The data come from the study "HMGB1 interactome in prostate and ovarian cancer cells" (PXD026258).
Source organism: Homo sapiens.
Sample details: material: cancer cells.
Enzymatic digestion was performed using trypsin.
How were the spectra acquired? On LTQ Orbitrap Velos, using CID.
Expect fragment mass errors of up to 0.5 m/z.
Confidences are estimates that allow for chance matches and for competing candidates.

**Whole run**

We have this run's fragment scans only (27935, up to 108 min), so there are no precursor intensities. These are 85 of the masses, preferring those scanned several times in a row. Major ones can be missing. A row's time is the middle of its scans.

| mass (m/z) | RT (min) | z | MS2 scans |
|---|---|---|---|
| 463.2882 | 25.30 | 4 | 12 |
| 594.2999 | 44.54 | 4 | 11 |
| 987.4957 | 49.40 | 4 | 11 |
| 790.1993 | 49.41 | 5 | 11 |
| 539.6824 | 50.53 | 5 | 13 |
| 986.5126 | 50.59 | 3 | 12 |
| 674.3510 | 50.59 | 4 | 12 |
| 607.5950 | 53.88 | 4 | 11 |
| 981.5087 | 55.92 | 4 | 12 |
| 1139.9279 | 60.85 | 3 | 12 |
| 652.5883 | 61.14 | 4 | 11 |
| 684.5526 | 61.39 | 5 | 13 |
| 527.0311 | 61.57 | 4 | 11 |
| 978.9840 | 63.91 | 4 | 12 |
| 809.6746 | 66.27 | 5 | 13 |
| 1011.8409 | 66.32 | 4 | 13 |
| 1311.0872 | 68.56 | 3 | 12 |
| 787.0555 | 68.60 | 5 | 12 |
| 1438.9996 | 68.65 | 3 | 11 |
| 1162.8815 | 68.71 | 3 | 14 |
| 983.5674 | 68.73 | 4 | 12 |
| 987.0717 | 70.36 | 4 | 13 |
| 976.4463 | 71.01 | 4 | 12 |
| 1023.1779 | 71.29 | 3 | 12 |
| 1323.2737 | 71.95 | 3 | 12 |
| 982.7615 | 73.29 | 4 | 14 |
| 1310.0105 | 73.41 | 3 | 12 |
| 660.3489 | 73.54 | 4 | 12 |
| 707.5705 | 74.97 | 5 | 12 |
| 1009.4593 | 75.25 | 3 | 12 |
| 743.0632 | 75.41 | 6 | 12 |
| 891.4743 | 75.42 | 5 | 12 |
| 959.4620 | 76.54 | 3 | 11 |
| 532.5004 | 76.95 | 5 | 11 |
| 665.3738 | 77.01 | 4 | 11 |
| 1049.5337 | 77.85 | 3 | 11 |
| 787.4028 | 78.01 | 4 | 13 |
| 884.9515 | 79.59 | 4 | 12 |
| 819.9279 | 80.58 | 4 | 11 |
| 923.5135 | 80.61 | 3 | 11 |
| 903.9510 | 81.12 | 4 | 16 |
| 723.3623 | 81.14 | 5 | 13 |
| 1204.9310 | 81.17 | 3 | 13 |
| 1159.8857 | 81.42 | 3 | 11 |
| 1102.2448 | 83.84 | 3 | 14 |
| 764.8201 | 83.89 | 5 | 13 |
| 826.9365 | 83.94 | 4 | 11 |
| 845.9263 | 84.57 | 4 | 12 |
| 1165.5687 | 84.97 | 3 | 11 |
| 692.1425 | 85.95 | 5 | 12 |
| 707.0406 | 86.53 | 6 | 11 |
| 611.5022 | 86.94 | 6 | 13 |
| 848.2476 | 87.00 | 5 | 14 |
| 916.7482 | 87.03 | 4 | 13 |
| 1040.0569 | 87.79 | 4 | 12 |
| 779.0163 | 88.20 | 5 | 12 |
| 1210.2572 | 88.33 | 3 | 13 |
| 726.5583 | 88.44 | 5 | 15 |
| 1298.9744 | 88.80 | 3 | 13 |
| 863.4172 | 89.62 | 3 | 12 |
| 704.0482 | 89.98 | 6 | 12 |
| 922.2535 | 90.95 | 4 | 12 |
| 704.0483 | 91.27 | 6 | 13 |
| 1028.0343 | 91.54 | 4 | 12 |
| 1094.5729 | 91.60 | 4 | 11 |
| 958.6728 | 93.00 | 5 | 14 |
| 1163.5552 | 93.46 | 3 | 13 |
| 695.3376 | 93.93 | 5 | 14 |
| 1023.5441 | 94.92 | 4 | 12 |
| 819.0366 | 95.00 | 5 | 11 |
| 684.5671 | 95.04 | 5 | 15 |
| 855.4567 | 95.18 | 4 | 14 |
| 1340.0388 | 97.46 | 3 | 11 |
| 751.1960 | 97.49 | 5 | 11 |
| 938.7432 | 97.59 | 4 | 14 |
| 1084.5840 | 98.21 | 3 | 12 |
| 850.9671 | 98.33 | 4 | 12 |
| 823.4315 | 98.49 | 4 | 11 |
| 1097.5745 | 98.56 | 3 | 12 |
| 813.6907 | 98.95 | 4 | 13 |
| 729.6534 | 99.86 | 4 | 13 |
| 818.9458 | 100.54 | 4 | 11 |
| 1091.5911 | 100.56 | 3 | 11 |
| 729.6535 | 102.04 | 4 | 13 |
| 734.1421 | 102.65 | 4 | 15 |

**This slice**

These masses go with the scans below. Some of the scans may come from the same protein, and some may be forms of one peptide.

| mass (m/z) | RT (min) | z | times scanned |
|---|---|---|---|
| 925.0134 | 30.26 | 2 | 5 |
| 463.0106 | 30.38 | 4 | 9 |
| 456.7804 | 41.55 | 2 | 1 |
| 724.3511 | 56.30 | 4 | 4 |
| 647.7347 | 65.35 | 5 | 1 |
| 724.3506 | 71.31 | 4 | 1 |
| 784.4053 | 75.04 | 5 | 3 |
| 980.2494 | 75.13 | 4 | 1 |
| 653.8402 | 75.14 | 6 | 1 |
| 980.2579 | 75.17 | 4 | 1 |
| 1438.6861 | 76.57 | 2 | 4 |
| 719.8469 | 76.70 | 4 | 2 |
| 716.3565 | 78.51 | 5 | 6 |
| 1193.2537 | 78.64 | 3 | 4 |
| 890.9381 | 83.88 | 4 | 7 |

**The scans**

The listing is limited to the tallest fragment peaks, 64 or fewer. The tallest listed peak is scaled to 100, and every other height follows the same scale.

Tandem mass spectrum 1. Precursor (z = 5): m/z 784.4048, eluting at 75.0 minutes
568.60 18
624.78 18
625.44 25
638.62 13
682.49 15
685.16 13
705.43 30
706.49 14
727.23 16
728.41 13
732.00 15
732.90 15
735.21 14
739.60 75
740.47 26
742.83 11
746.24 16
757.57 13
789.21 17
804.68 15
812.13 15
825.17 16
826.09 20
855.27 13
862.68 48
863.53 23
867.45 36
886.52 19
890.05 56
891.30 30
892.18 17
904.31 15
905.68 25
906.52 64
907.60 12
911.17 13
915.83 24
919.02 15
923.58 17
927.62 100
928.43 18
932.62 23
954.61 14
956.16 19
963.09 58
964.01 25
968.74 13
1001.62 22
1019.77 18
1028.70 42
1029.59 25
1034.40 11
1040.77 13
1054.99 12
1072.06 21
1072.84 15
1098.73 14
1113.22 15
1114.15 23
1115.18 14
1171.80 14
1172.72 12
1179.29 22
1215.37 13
Assignments:
ion	m/z
y13^2	739.60
y15^2	862.68
y17^2	963.09
y18^2	1028.70
y21^2	1179.29
b6	705.43
b22^2	1171.80
b6 M+1	706.49
Interpretation: VLKQVHPDTGISSKAMGIMNSFVNDIFERIAGEASR
Estimated confidence: very strong, 99%
Other contenders: none close
Source protein: Histone H2B type 1-M (H2BC14, Q99879) (or a close relative)

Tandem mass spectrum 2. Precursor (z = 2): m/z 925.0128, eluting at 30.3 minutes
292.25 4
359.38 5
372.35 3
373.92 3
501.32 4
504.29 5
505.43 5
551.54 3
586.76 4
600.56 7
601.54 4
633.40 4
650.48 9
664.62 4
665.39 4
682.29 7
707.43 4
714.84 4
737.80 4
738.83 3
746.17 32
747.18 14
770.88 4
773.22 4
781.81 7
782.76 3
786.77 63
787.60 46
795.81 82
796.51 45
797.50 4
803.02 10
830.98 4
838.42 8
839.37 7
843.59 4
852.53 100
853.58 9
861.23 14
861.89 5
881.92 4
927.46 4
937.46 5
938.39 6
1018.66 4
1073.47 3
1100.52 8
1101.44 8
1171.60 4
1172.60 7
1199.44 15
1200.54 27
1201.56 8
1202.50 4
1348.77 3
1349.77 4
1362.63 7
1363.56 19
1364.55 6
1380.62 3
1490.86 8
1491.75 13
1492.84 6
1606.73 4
Assignments:
ion	m/z
y3	359.38
y5	650.48
y11	1348.77
b3	372.35
b4	501.32
b7	838.42
b8	937.46
b9	1100.52
b10	1199.44
b11	1362.63
b12	1490.86
b12^2	746.17
b13^2	795.81
y5-NH3	633.40
a10	1171.60
Interpretation: SRKESYSVYVYKVLK
Estimated confidence: very strong, 99%
Other contenders: none close
Source protein: Histone H2B type 1-M (H2BC14, Q99879) (or a close relative)

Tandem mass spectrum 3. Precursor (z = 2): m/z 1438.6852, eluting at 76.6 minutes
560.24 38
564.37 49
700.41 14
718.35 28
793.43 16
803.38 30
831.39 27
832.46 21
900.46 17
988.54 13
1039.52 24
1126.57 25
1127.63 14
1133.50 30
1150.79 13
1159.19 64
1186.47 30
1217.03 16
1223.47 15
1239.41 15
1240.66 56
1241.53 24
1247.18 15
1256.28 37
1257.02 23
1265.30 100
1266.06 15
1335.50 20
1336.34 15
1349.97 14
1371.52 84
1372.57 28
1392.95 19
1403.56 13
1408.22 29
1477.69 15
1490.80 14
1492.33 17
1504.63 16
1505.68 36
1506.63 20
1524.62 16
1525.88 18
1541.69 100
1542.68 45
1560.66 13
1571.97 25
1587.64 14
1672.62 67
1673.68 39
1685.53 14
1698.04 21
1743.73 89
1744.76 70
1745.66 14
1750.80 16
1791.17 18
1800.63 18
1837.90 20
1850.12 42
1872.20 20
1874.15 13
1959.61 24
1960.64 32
Assignments:
ion	m/z
y4	564.37
y6	793.43
y8	1039.52
y9	1126.57
y10	1240.66
y11	1371.52
y13	1541.69
y14	1672.62
y15	1743.73
y21^2	1159.19
y23^2	1265.30
b5	560.24
b7	718.35
b8	831.39
b11	1133.50
b13	1335.50
b15	1505.68
b17	1750.80
b18	1837.90
y10-NH3	1223.47
y13-NH3	1524.62
b7-H2O	700.41
b9-H2O	900.46
b10-NH3	988.54
b12-H2O	1186.47
a8	803.38
a15	1477.69
y9 M+1	1127.63
y10 M+1	1241.53
b13 M+1	1336.34
y11 M+1	1372.57
b15 M+1	1506.63
y13 M+1	1542.68
y14 M+1	1673.68
y15 M+1	1744.76
Interpretation: [-17.0265]-QVHPDTGISSKAMGIMNSFVNDIFER
Estimated confidence: very strong, 99%
Other contenders: none close
Source protein: Histone H2B type 1-M (H2BC14, Q99879) (or a close relative)

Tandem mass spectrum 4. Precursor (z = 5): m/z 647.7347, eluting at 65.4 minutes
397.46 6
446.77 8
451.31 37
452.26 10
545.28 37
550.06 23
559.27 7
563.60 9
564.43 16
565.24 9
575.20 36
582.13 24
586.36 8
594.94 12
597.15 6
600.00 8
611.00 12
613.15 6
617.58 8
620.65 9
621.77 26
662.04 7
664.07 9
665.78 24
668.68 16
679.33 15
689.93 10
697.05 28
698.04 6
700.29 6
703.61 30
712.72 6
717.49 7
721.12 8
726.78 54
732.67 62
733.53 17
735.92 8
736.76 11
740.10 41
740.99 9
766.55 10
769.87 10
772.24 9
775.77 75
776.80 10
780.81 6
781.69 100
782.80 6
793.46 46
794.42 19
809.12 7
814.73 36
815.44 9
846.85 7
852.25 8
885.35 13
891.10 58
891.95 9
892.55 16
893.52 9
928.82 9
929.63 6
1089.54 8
Assignments:
ion	m/z
y3	451.31
y4	564.43
y5	679.33
y6	793.46
y6^2	397.46
y7	892.55
y7^2	446.77
b11^2	594.94
b15^2	781.69
b21^3	732.67
b23^3	814.73
b25^3	891.10
b26^3	928.82
y3 M+1	452.26
y6 M+1	794.42
y7 M+1	893.52
Interpretation: VLKQVHPDTGISSKAMGIMNSFVNDIFER selected as M+1
Estimated confidence: strong, 90%
Other contenders: none close
Source protein: Histone H2B type 1-M (H2BC14, Q99879) (or a close relative)

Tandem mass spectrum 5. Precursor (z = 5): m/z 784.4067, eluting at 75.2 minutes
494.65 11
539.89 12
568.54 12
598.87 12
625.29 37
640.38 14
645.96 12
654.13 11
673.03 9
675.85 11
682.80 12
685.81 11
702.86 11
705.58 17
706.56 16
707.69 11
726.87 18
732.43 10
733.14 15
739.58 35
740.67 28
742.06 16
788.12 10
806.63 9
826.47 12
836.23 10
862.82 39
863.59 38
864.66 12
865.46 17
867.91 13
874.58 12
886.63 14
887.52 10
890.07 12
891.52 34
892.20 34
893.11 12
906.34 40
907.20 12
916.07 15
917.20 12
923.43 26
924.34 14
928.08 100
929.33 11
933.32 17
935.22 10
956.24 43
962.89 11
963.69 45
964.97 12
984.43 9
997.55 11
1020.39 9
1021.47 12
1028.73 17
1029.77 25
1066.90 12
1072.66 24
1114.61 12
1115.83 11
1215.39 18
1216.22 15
The same precursor as scan 1 and at about the same time. The peaks in common include scan 1's b6, y13^2, y15^2 and y18^2.
Assignments:
ion	m/z
y13^2	739.58
y15^2	862.82
y16^2	906.34
y18^2	1028.73
b6	705.58
b19^2	997.55
b5 or y10^2	568.54
Interpretation: VLKQVHPDTGISSKAMGIMNSFVNDIFERIAGEASR
Estimated confidence: strong, 90%
Other contenders: none close
Source protein: Histone H2B type 1-M (H2BC14, Q99879) (or a close relative)

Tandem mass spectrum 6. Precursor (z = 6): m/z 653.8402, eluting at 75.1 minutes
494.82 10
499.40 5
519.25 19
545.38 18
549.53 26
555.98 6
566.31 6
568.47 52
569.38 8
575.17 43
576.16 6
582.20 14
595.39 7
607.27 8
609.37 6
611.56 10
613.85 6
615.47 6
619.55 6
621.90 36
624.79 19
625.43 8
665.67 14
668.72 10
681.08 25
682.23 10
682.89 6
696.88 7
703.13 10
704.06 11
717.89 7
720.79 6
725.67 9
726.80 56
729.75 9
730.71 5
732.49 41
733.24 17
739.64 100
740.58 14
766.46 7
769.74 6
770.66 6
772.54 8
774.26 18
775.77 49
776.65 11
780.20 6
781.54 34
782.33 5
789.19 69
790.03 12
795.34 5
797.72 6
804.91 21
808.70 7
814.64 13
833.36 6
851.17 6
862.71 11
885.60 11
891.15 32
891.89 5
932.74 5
Assignments:
ion	m/z
y5	519.25
y9^2	494.82
y13^2	739.64
y14^2	789.19
b5	568.47
b18^3	621.90
b21^3	732.49
b25^3	891.15
b15^2 or b22^3	781.54
b5 M+1	569.38
Interpretation: VLKQVHPDTGISSKAMGIMNSFVNDIFERIAGEASR
Estimated confidence: strong, 90%
Other contenders: none close
Source protein: Histone H2B type 1-M (H2BC14, Q99879) (or a close relative)

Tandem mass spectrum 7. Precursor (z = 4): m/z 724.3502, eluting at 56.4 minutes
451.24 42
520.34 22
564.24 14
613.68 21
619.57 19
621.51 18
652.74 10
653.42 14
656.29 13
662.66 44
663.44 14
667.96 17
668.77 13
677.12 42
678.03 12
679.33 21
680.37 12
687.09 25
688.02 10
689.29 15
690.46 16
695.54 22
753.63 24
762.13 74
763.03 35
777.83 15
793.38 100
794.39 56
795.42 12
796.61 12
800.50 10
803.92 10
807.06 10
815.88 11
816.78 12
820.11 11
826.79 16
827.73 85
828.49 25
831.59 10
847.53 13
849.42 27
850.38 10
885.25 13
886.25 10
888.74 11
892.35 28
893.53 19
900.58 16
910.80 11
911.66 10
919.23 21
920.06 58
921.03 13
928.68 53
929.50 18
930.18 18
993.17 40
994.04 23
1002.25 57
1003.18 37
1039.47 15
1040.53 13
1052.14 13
Compared with scan 3, the neutral mass is about 18.02 Da heavier. The peaks in common include scan 3's y4, y6 and y8. Moved by the same mass: that scan's b8 to 849.42.
Assignments:
ion	m/z
y3	451.24
y4	564.24
y6	793.38
y7	892.35
y8	1039.47
b8	849.42
b16^2	827.73
b18^2	928.68
b19^2	1002.25
b19-H2O^2	993.17
y5 or b6	679.33
y6 M+1	794.39
b8 M+1	850.38
y7 M+1	893.53
Interpretation: Q[+0.9840]VHPDTGISSKAMGIMNSFVNDIFER
Estimated confidence: weak, 60%
Other contenders: QVHPDTGISSKAMGIMN[+0.9840]SFVNDIFER - very weak, 15%; QVHPDTGISSKAMGIMNSFVN[+0.9840]DIFER - very weak, 5%
Source protein: Histone H2B type 1-M (H2BC14, Q99879) (or a close relative), if the peptide is right

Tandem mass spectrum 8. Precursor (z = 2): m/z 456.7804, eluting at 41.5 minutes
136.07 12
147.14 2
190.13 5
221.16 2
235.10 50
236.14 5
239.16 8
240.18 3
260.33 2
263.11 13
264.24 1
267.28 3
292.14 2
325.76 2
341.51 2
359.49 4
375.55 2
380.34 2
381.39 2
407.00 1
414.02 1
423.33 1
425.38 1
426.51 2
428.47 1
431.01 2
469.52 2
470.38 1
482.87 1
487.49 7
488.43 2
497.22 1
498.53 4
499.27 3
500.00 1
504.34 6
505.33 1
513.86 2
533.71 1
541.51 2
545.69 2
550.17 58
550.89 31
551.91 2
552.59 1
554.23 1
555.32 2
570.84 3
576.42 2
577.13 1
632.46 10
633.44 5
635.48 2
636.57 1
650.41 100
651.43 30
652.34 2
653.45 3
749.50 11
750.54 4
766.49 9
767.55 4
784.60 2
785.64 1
Against scan 2, this peptide measures about 936.46 Da lighter. Shared peaks include scan 2's y3 and y5. Moved by the same mass: that scan's b10 to 263.11 (b2 here).
Assignments:
ion	m/z
y1	147.14
y2	260.33
y3	359.49
y4	487.49
y5	650.41
y5^2	325.76
y6	749.50
b2	263.11
b5	653.45
b6	766.49
y5-H2O	632.46
b5-H2O	635.48
a2	235.10
y4 M+1	488.43
y5 M+1	651.43
y6 M+1	750.54
b6 M+1	767.55
Interpretation: YVYKVLK
Estimated confidence: very strong, 99%
Other contenders: none close
Source protein: Histone H2B type 1-M (H2BC14, Q99879) (or a close relative)

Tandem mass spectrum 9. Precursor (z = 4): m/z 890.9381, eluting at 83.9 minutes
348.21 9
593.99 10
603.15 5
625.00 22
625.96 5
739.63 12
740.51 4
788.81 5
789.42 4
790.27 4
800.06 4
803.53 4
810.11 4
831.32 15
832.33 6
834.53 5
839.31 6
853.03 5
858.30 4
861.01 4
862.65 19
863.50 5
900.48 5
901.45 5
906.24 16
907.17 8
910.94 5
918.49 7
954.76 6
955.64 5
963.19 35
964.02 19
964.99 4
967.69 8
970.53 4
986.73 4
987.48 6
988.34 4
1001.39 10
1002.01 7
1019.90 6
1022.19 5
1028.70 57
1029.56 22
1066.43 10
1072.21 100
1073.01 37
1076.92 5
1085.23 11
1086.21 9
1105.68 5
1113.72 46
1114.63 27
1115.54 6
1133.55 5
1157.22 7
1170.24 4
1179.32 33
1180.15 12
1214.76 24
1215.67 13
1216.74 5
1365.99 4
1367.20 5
Against scan 1, the neutral mass is about 357.26 Da lighter. Shared peaks include scan 1's y13^2, y15^2, y17^2, y18^2 and y21^2. Shifted by that mass: scan 1's b6 to 348.21 (b3 here).
Assignments:
ion	m/z
y11^2	625.00
y13^2	739.63
y15^2	862.65
y16^2	906.24
y17^2	963.19
y18^2	1028.70
y19^2	1085.23
y20^2	1113.72
y21^2	1179.32
y22^2	1214.76
y28^3	1001.39
y30^3	1072.21
b3	348.21
b8	831.32
b9	918.49
b11	1133.55
b22^2	1157.22
y9-H2O	970.53
b9-H2O	900.48
b10-H2O	987.48
b12-H2O^2	593.99
b8 M+1	832.33
b10-H2O M+1	988.34
Interpretation: [-17.0265]-QVHPDTGISSKAMGIMNSFVNDIFERIAGEASR
Estimated confidence: very strong, 99%
Other contenders: none close
Source protein: Histone H2B type 1-M (H2BC14, Q99879) (or a close relative)

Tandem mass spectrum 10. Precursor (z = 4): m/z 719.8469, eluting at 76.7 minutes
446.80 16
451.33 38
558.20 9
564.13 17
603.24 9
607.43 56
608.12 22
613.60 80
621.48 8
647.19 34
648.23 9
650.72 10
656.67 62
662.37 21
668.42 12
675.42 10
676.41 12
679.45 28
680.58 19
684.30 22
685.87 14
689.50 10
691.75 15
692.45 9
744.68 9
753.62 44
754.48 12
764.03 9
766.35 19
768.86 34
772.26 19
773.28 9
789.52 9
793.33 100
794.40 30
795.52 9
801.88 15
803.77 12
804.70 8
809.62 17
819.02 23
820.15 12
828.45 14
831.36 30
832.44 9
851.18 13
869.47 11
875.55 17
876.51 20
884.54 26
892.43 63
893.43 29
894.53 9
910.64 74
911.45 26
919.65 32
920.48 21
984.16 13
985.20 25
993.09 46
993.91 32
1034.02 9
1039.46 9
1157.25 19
The same neutral mass as scan 3, at another charge and at about the same time. Recurring here: scan 3's b8, y6 and y8.
Assignments:
ion	m/z
y3	451.33
y5	679.45
y6	793.33
y7	892.43
y8	1039.46
b8	831.36
b13^2	668.42
b15^2	753.62
b16^2	819.02
b18^2	919.65
b18^3	613.60
b19^2	993.09
b22^2	1157.25
b18-H2O^2	910.64
y6 M+1	794.40
b8 M+1	832.44
y7 M+1	893.43
Interpretation: [-17.0265]-QVHPDTGISSKAMGIMNSFVNDIFER
Estimated confidence: very strong, 99%
Other contenders: none close
Source protein: Histone H2B type 1-M (H2BC14, Q99879) (or a close relative)

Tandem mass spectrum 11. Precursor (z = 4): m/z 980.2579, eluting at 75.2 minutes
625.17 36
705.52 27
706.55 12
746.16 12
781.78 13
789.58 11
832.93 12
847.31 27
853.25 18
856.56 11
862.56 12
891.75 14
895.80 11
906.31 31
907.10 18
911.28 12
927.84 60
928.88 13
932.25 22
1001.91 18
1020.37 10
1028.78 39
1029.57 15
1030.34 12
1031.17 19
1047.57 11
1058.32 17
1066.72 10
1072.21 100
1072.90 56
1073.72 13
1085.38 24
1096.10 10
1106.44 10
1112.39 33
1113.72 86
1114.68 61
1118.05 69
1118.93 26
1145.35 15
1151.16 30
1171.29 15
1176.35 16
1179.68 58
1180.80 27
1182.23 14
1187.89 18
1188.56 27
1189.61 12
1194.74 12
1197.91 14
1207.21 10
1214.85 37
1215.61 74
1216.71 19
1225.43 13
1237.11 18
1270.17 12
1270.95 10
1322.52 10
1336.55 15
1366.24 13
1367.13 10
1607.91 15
The same neutral mass as scan 5, at another charge and at about the same time. Shared peaks include scan 5's b6, y15^2, y16^2 and y18^2.
Assignments:
ion	m/z
y11^2	625.17
y15^2	862.56
y16^2	906.31
y18^2	1028.78
y19^2	1085.38
y20^2	1113.72
y22^2	1214.85
y24^2	1322.52
y30^3	1072.21
b6	705.52
b11	1188.56
b14^2	746.16
b18^2	932.25
b29^3	1072.90
b15^2 or b22^3	781.78
b6 M+1	706.55
b11 M+1	1189.61
Interpretation: VLKQVHPDTGISSKAMGIMNSFVNDIFERIAGEASR
Estimated confidence: strong, 90%
Other contenders: none close
Source protein: Histone H2B type 1-M (H2BC14, Q99879) (or a close relative)

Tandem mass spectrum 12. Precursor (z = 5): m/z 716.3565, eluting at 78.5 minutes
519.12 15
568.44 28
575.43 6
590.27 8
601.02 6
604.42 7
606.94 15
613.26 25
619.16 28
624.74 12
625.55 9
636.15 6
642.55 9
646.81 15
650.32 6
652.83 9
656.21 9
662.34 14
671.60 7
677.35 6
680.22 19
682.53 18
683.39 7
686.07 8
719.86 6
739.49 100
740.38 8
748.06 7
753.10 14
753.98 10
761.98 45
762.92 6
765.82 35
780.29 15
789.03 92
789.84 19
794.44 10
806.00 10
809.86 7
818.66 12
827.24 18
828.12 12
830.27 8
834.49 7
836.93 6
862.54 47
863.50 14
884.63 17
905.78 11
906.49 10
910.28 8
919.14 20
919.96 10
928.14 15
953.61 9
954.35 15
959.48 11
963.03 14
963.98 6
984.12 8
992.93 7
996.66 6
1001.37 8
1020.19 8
Assignments:
ion	m/z
y5	519.12
y6	590.27
y10^2	568.44
y12^2	682.53
y14^2	789.03
y15^2	862.54
y17^2	963.03
b15^2	761.98
b17^2	884.63
b18^2	928.14
y13^2 or b21^3	739.49
Interpretation: QVHPDTGISSKAMGIMNSFVNDIFERIAGEASR
Estimated confidence: strong, 90%
Other contenders: none close
Source protein: Histone H2B type 1-M (H2BC14, Q99879) (or a close relative)

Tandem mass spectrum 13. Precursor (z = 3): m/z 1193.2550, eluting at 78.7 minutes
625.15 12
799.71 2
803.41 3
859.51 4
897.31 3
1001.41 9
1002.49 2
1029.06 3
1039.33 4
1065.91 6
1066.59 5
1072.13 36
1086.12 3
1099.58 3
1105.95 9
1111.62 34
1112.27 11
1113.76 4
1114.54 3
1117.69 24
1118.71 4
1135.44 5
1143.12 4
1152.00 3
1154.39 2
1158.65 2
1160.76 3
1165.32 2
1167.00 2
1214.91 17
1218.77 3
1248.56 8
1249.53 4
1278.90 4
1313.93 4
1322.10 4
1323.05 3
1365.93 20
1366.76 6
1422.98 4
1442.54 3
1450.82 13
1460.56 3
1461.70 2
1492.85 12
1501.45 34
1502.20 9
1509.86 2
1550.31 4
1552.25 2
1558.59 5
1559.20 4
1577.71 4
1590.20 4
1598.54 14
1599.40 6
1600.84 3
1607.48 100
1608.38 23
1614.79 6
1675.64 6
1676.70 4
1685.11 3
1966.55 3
Relative to scan 9, the neutral mass is about 17.02 Da heavier. The peaks in common include scan 9's y11^2, y20^2, y22^2 and y30^3.
Assignments:
ion	m/z
y8	859.51
y11	1248.56
y11^2	625.15
y20^2	1113.76
y22^2	1214.91
y23^2	1278.90
y24^2	1322.10
y25^2	1365.93
y27^2	1450.82
y28^2	1501.45
y30^2	1607.48
y30^3	1072.13
y30-H2O^2	1598.54
y31-H2O^3	1111.62
b19^2 or y28^3	1001.41
y31^3 or y10-H2O	1117.69
y11 M+1	1249.53
Interpretation: QVHPDTGISSKAMGIMNSFVNDIFERIAGEASR
Estimated confidence: strong, 90%
Other contenders: none close
Source protein: Histone H2B type 1-M (H2BC14, Q99879) (or a close relative)

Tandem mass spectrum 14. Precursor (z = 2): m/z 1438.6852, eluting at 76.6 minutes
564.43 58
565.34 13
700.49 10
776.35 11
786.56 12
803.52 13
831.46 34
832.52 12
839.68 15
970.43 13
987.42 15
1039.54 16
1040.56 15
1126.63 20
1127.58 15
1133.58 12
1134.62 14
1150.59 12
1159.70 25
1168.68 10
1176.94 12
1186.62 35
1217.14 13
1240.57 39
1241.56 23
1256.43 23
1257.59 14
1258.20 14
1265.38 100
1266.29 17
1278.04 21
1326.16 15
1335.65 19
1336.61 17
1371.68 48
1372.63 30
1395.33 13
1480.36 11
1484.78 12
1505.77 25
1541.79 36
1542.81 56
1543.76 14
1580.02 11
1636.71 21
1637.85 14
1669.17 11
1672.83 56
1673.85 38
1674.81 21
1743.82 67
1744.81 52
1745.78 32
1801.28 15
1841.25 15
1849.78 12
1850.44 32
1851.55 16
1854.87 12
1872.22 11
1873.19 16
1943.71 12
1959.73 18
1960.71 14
Same precursor as scan 3 and at about the same time. Recurring here: that scan's y8, y9, y10, y11, y13, y14, y15 and y23^2.
Assignments:
ion	m/z
y4	564.43
y8	1039.54
y9	1126.63
y10	1240.57
y11	1371.68
y12	1484.78
y13	1541.79
y14	1672.83
y15	1743.82
y23^2	1265.38
b8	831.46
b11	1133.58
b13	1335.65
b15	1505.77
b16	1636.71
y6-NH3	776.35
b7-H2O	700.49
b10-H2O	987.42
b12-H2O	1186.62
a8	803.52
y4 M+1	565.34
b8 M+1	832.52
y9 M+1	1127.58
y10 M+1	1241.56
b13 M+1	1336.61
y11 M+1	1372.63
b16 M+1	1637.85
y14 M+1	1673.85
y15 M+1	1744.81
Interpretation: [-17.0265]-QVHPDTGISSKAMGIMNSFVNDIFER
Estimated confidence: strong, 90%
Other contenders: none close
Source protein: Histone H2B type 1-M (H2BC14, Q99879) (or a close relative)

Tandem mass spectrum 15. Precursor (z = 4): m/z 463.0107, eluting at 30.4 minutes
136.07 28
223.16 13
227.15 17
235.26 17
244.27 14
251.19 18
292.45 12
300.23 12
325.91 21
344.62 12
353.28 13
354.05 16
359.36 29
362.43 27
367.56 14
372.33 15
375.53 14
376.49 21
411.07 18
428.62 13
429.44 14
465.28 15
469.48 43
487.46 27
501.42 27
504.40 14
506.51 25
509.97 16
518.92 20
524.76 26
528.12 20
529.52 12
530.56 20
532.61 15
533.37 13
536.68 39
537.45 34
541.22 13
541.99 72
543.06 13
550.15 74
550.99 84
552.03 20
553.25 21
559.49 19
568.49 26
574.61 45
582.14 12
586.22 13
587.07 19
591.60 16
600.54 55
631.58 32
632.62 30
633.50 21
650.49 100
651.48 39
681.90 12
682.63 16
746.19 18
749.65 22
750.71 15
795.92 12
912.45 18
The same neutral mass as scan 2, in a different charge state and at about the same time. Recurring here: scan 2's b3, b4, b12^2, y3 and y5.
Assignments:
ion	m/z
y3	359.36
y4	487.46
y5	650.49
y5^2	325.91
y6	749.65
y8^2	506.51
y9^2	550.15
y10^2	631.58
b3	372.33
b4	501.42
b4^2	251.19
b6^2	376.49
b9^2	550.99
b10^2	600.54
b11^2	681.90
b12^2	746.19
b2-NH3	227.15
b9-H2O^2	541.99
b2 or y4^2	244.27
b8^2 or y4-H2O	469.48
immonium Y	136.07
y5 M+1	651.48
Interpretation: SRKESYSVYVYKVLK
Estimated confidence: very strong, 99%
Other contenders: none close
Source protein: Histone H2B type 1-M (H2BC14, Q99879) (or a close relative)

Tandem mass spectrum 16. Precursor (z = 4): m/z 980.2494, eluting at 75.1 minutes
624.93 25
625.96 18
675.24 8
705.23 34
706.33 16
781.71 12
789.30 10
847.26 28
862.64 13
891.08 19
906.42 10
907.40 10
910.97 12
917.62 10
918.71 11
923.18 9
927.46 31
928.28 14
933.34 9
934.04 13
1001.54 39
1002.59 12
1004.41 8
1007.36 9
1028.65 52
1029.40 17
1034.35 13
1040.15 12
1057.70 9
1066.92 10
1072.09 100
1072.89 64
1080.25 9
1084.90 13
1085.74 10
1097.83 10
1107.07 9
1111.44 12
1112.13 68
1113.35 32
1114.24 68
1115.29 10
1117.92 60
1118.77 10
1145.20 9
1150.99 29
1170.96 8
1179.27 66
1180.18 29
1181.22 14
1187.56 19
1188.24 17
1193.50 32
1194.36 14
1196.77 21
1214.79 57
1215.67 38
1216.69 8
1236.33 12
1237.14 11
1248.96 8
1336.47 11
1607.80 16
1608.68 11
Same neutral mass as scan 1, at another charge and at about the same time. Shared peaks include scan 1's b6, y15^2, y18^2 and y21^2.
Assignments:
ion	m/z
y11^2	624.93
y15^2	862.64
y18^2	1028.65
y19^2	1084.90
y21^2	1179.27
y22^2	1214.79
y25^3	910.97
y30^3	1072.09
y31^3	1117.92
y33^3	1193.50
b6	705.23
b8	917.62
b25^3	891.08
b15^2 or b22^3	781.71
y28^3 or b9-NH3	1001.54
b35^3 or y11	1248.96
b6 M+1	706.33
Interpretation: VLKQVHPDTGISSKAMGIMNSFVNDIFERIAGEASR
Estimated confidence: strong, 90%
Other contenders: none close
Source protein: Histone H2B type 1-M (H2BC14, Q99879) (or a close relative)

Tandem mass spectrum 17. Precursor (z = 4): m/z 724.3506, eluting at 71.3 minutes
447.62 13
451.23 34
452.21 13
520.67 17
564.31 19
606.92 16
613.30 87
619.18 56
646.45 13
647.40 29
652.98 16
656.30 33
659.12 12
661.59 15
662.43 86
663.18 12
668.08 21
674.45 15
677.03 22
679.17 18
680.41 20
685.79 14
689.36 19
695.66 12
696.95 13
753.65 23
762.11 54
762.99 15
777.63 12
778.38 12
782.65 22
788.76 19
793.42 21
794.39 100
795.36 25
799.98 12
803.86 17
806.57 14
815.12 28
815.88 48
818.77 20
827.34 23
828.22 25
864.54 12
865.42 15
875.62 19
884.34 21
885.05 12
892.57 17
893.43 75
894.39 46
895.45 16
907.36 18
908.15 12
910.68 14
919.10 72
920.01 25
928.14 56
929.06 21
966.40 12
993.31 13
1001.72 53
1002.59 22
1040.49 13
Compared with scan 10, the neutral mass is about 18.01 Da heavier. The peaks in common include scan 10's y3 and y5. Moved by the same mass, divided by the ion's charge: scan 10's b13^2 to 677.03, b19^2 to 1001.72.
Assignments:
ion	m/z
y3	451.23
y4	564.31
y5	679.17
y6	794.39
y7	893.43
y8	1040.49
b13^2	677.03
b15^2	762.11
b16^2	827.34
b18^2	928.14
b19^2	1001.72
b18-H2O^2	919.10
y3 M+1	452.21
y6 M+1	795.36
y7 M+1	894.39
Interpretation: QVHPDTGISSKAMGIMNSFVN[+0.9840]DIFER
Estimated confidence: strong, 85%
Other contenders: none close
Source protein: Histone H2B type 1-M (H2BC14, Q99879) (or a close relative)

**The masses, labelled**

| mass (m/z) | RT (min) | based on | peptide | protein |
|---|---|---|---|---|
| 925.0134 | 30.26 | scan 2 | SRKESYSVYVYKVLK | H2BC14 (or a close relative) |
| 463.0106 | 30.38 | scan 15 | SRKESYSVYVYKVLK | H2BC14 (or a close relative) |
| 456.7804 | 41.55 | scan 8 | YVYKVLK | H2BC14 (or a close relative) |
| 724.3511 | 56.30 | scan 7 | Q[+0.9840]VHPDTGISSKAMGIMNSFVNDIFER (uncertain) | H2BC14 (or a close relative), if the peptide is right |
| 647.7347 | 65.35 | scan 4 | VLKQVHPDTGISSKAMGIMNSFVNDIFER selected as M+1 | H2BC14 (or a close relative) |
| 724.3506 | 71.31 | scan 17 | QVHPDTGISSKAMGIMNSFVN[+0.9840]DIFER | H2BC14 (or a close relative) |
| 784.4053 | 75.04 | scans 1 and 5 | VLKQVHPDTGISSKAMGIMNSFVNDIFERIAGEASR | H2BC14 (or a close relative) |
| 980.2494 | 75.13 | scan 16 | VLKQVHPDTGISSKAMGIMNSFVNDIFERIAGEASR | H2BC14 (or a close relative) |
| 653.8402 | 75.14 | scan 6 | VLKQVHPDTGISSKAMGIMNSFVNDIFERIAGEASR | H2BC14 (or a close relative) |
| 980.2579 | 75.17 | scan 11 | VLKQVHPDTGISSKAMGIMNSFVNDIFERIAGEASR | H2BC14 (or a close relative) |
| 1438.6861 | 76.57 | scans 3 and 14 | [-17.0265]-QVHPDTGISSKAMGIMNSFVNDIFER | H2BC14 (or a close relative) |
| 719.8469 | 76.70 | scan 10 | [-17.0265]-QVHPDTGISSKAMGIMNSFVNDIFER | H2BC14 (or a close relative) |
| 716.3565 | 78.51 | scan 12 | QVHPDTGISSKAMGIMNSFVNDIFERIAGEASR | H2BC14 (or a close relative) |
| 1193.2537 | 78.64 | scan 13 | QVHPDTGISSKAMGIMNSFVNDIFERIAGEASR | H2BC14 (or a close relative) |
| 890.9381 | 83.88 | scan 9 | [-17.0265]-QVHPDTGISSKAMGIMNSFVNDIFERIAGEASR | H2BC14 (or a close relative) |

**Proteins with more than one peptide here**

- Scans 1, 2, 3, 4, 5, 6, 8, 9, 10, 11, 12, 13, 14, 15, 16 and 17: 6 peptides of Histone H2B type 1-M (H2BC14, Q99879). These scans cover residues 33-80 of its 126 residues. Each could also come from a close relative. Scan 7 may belong here too.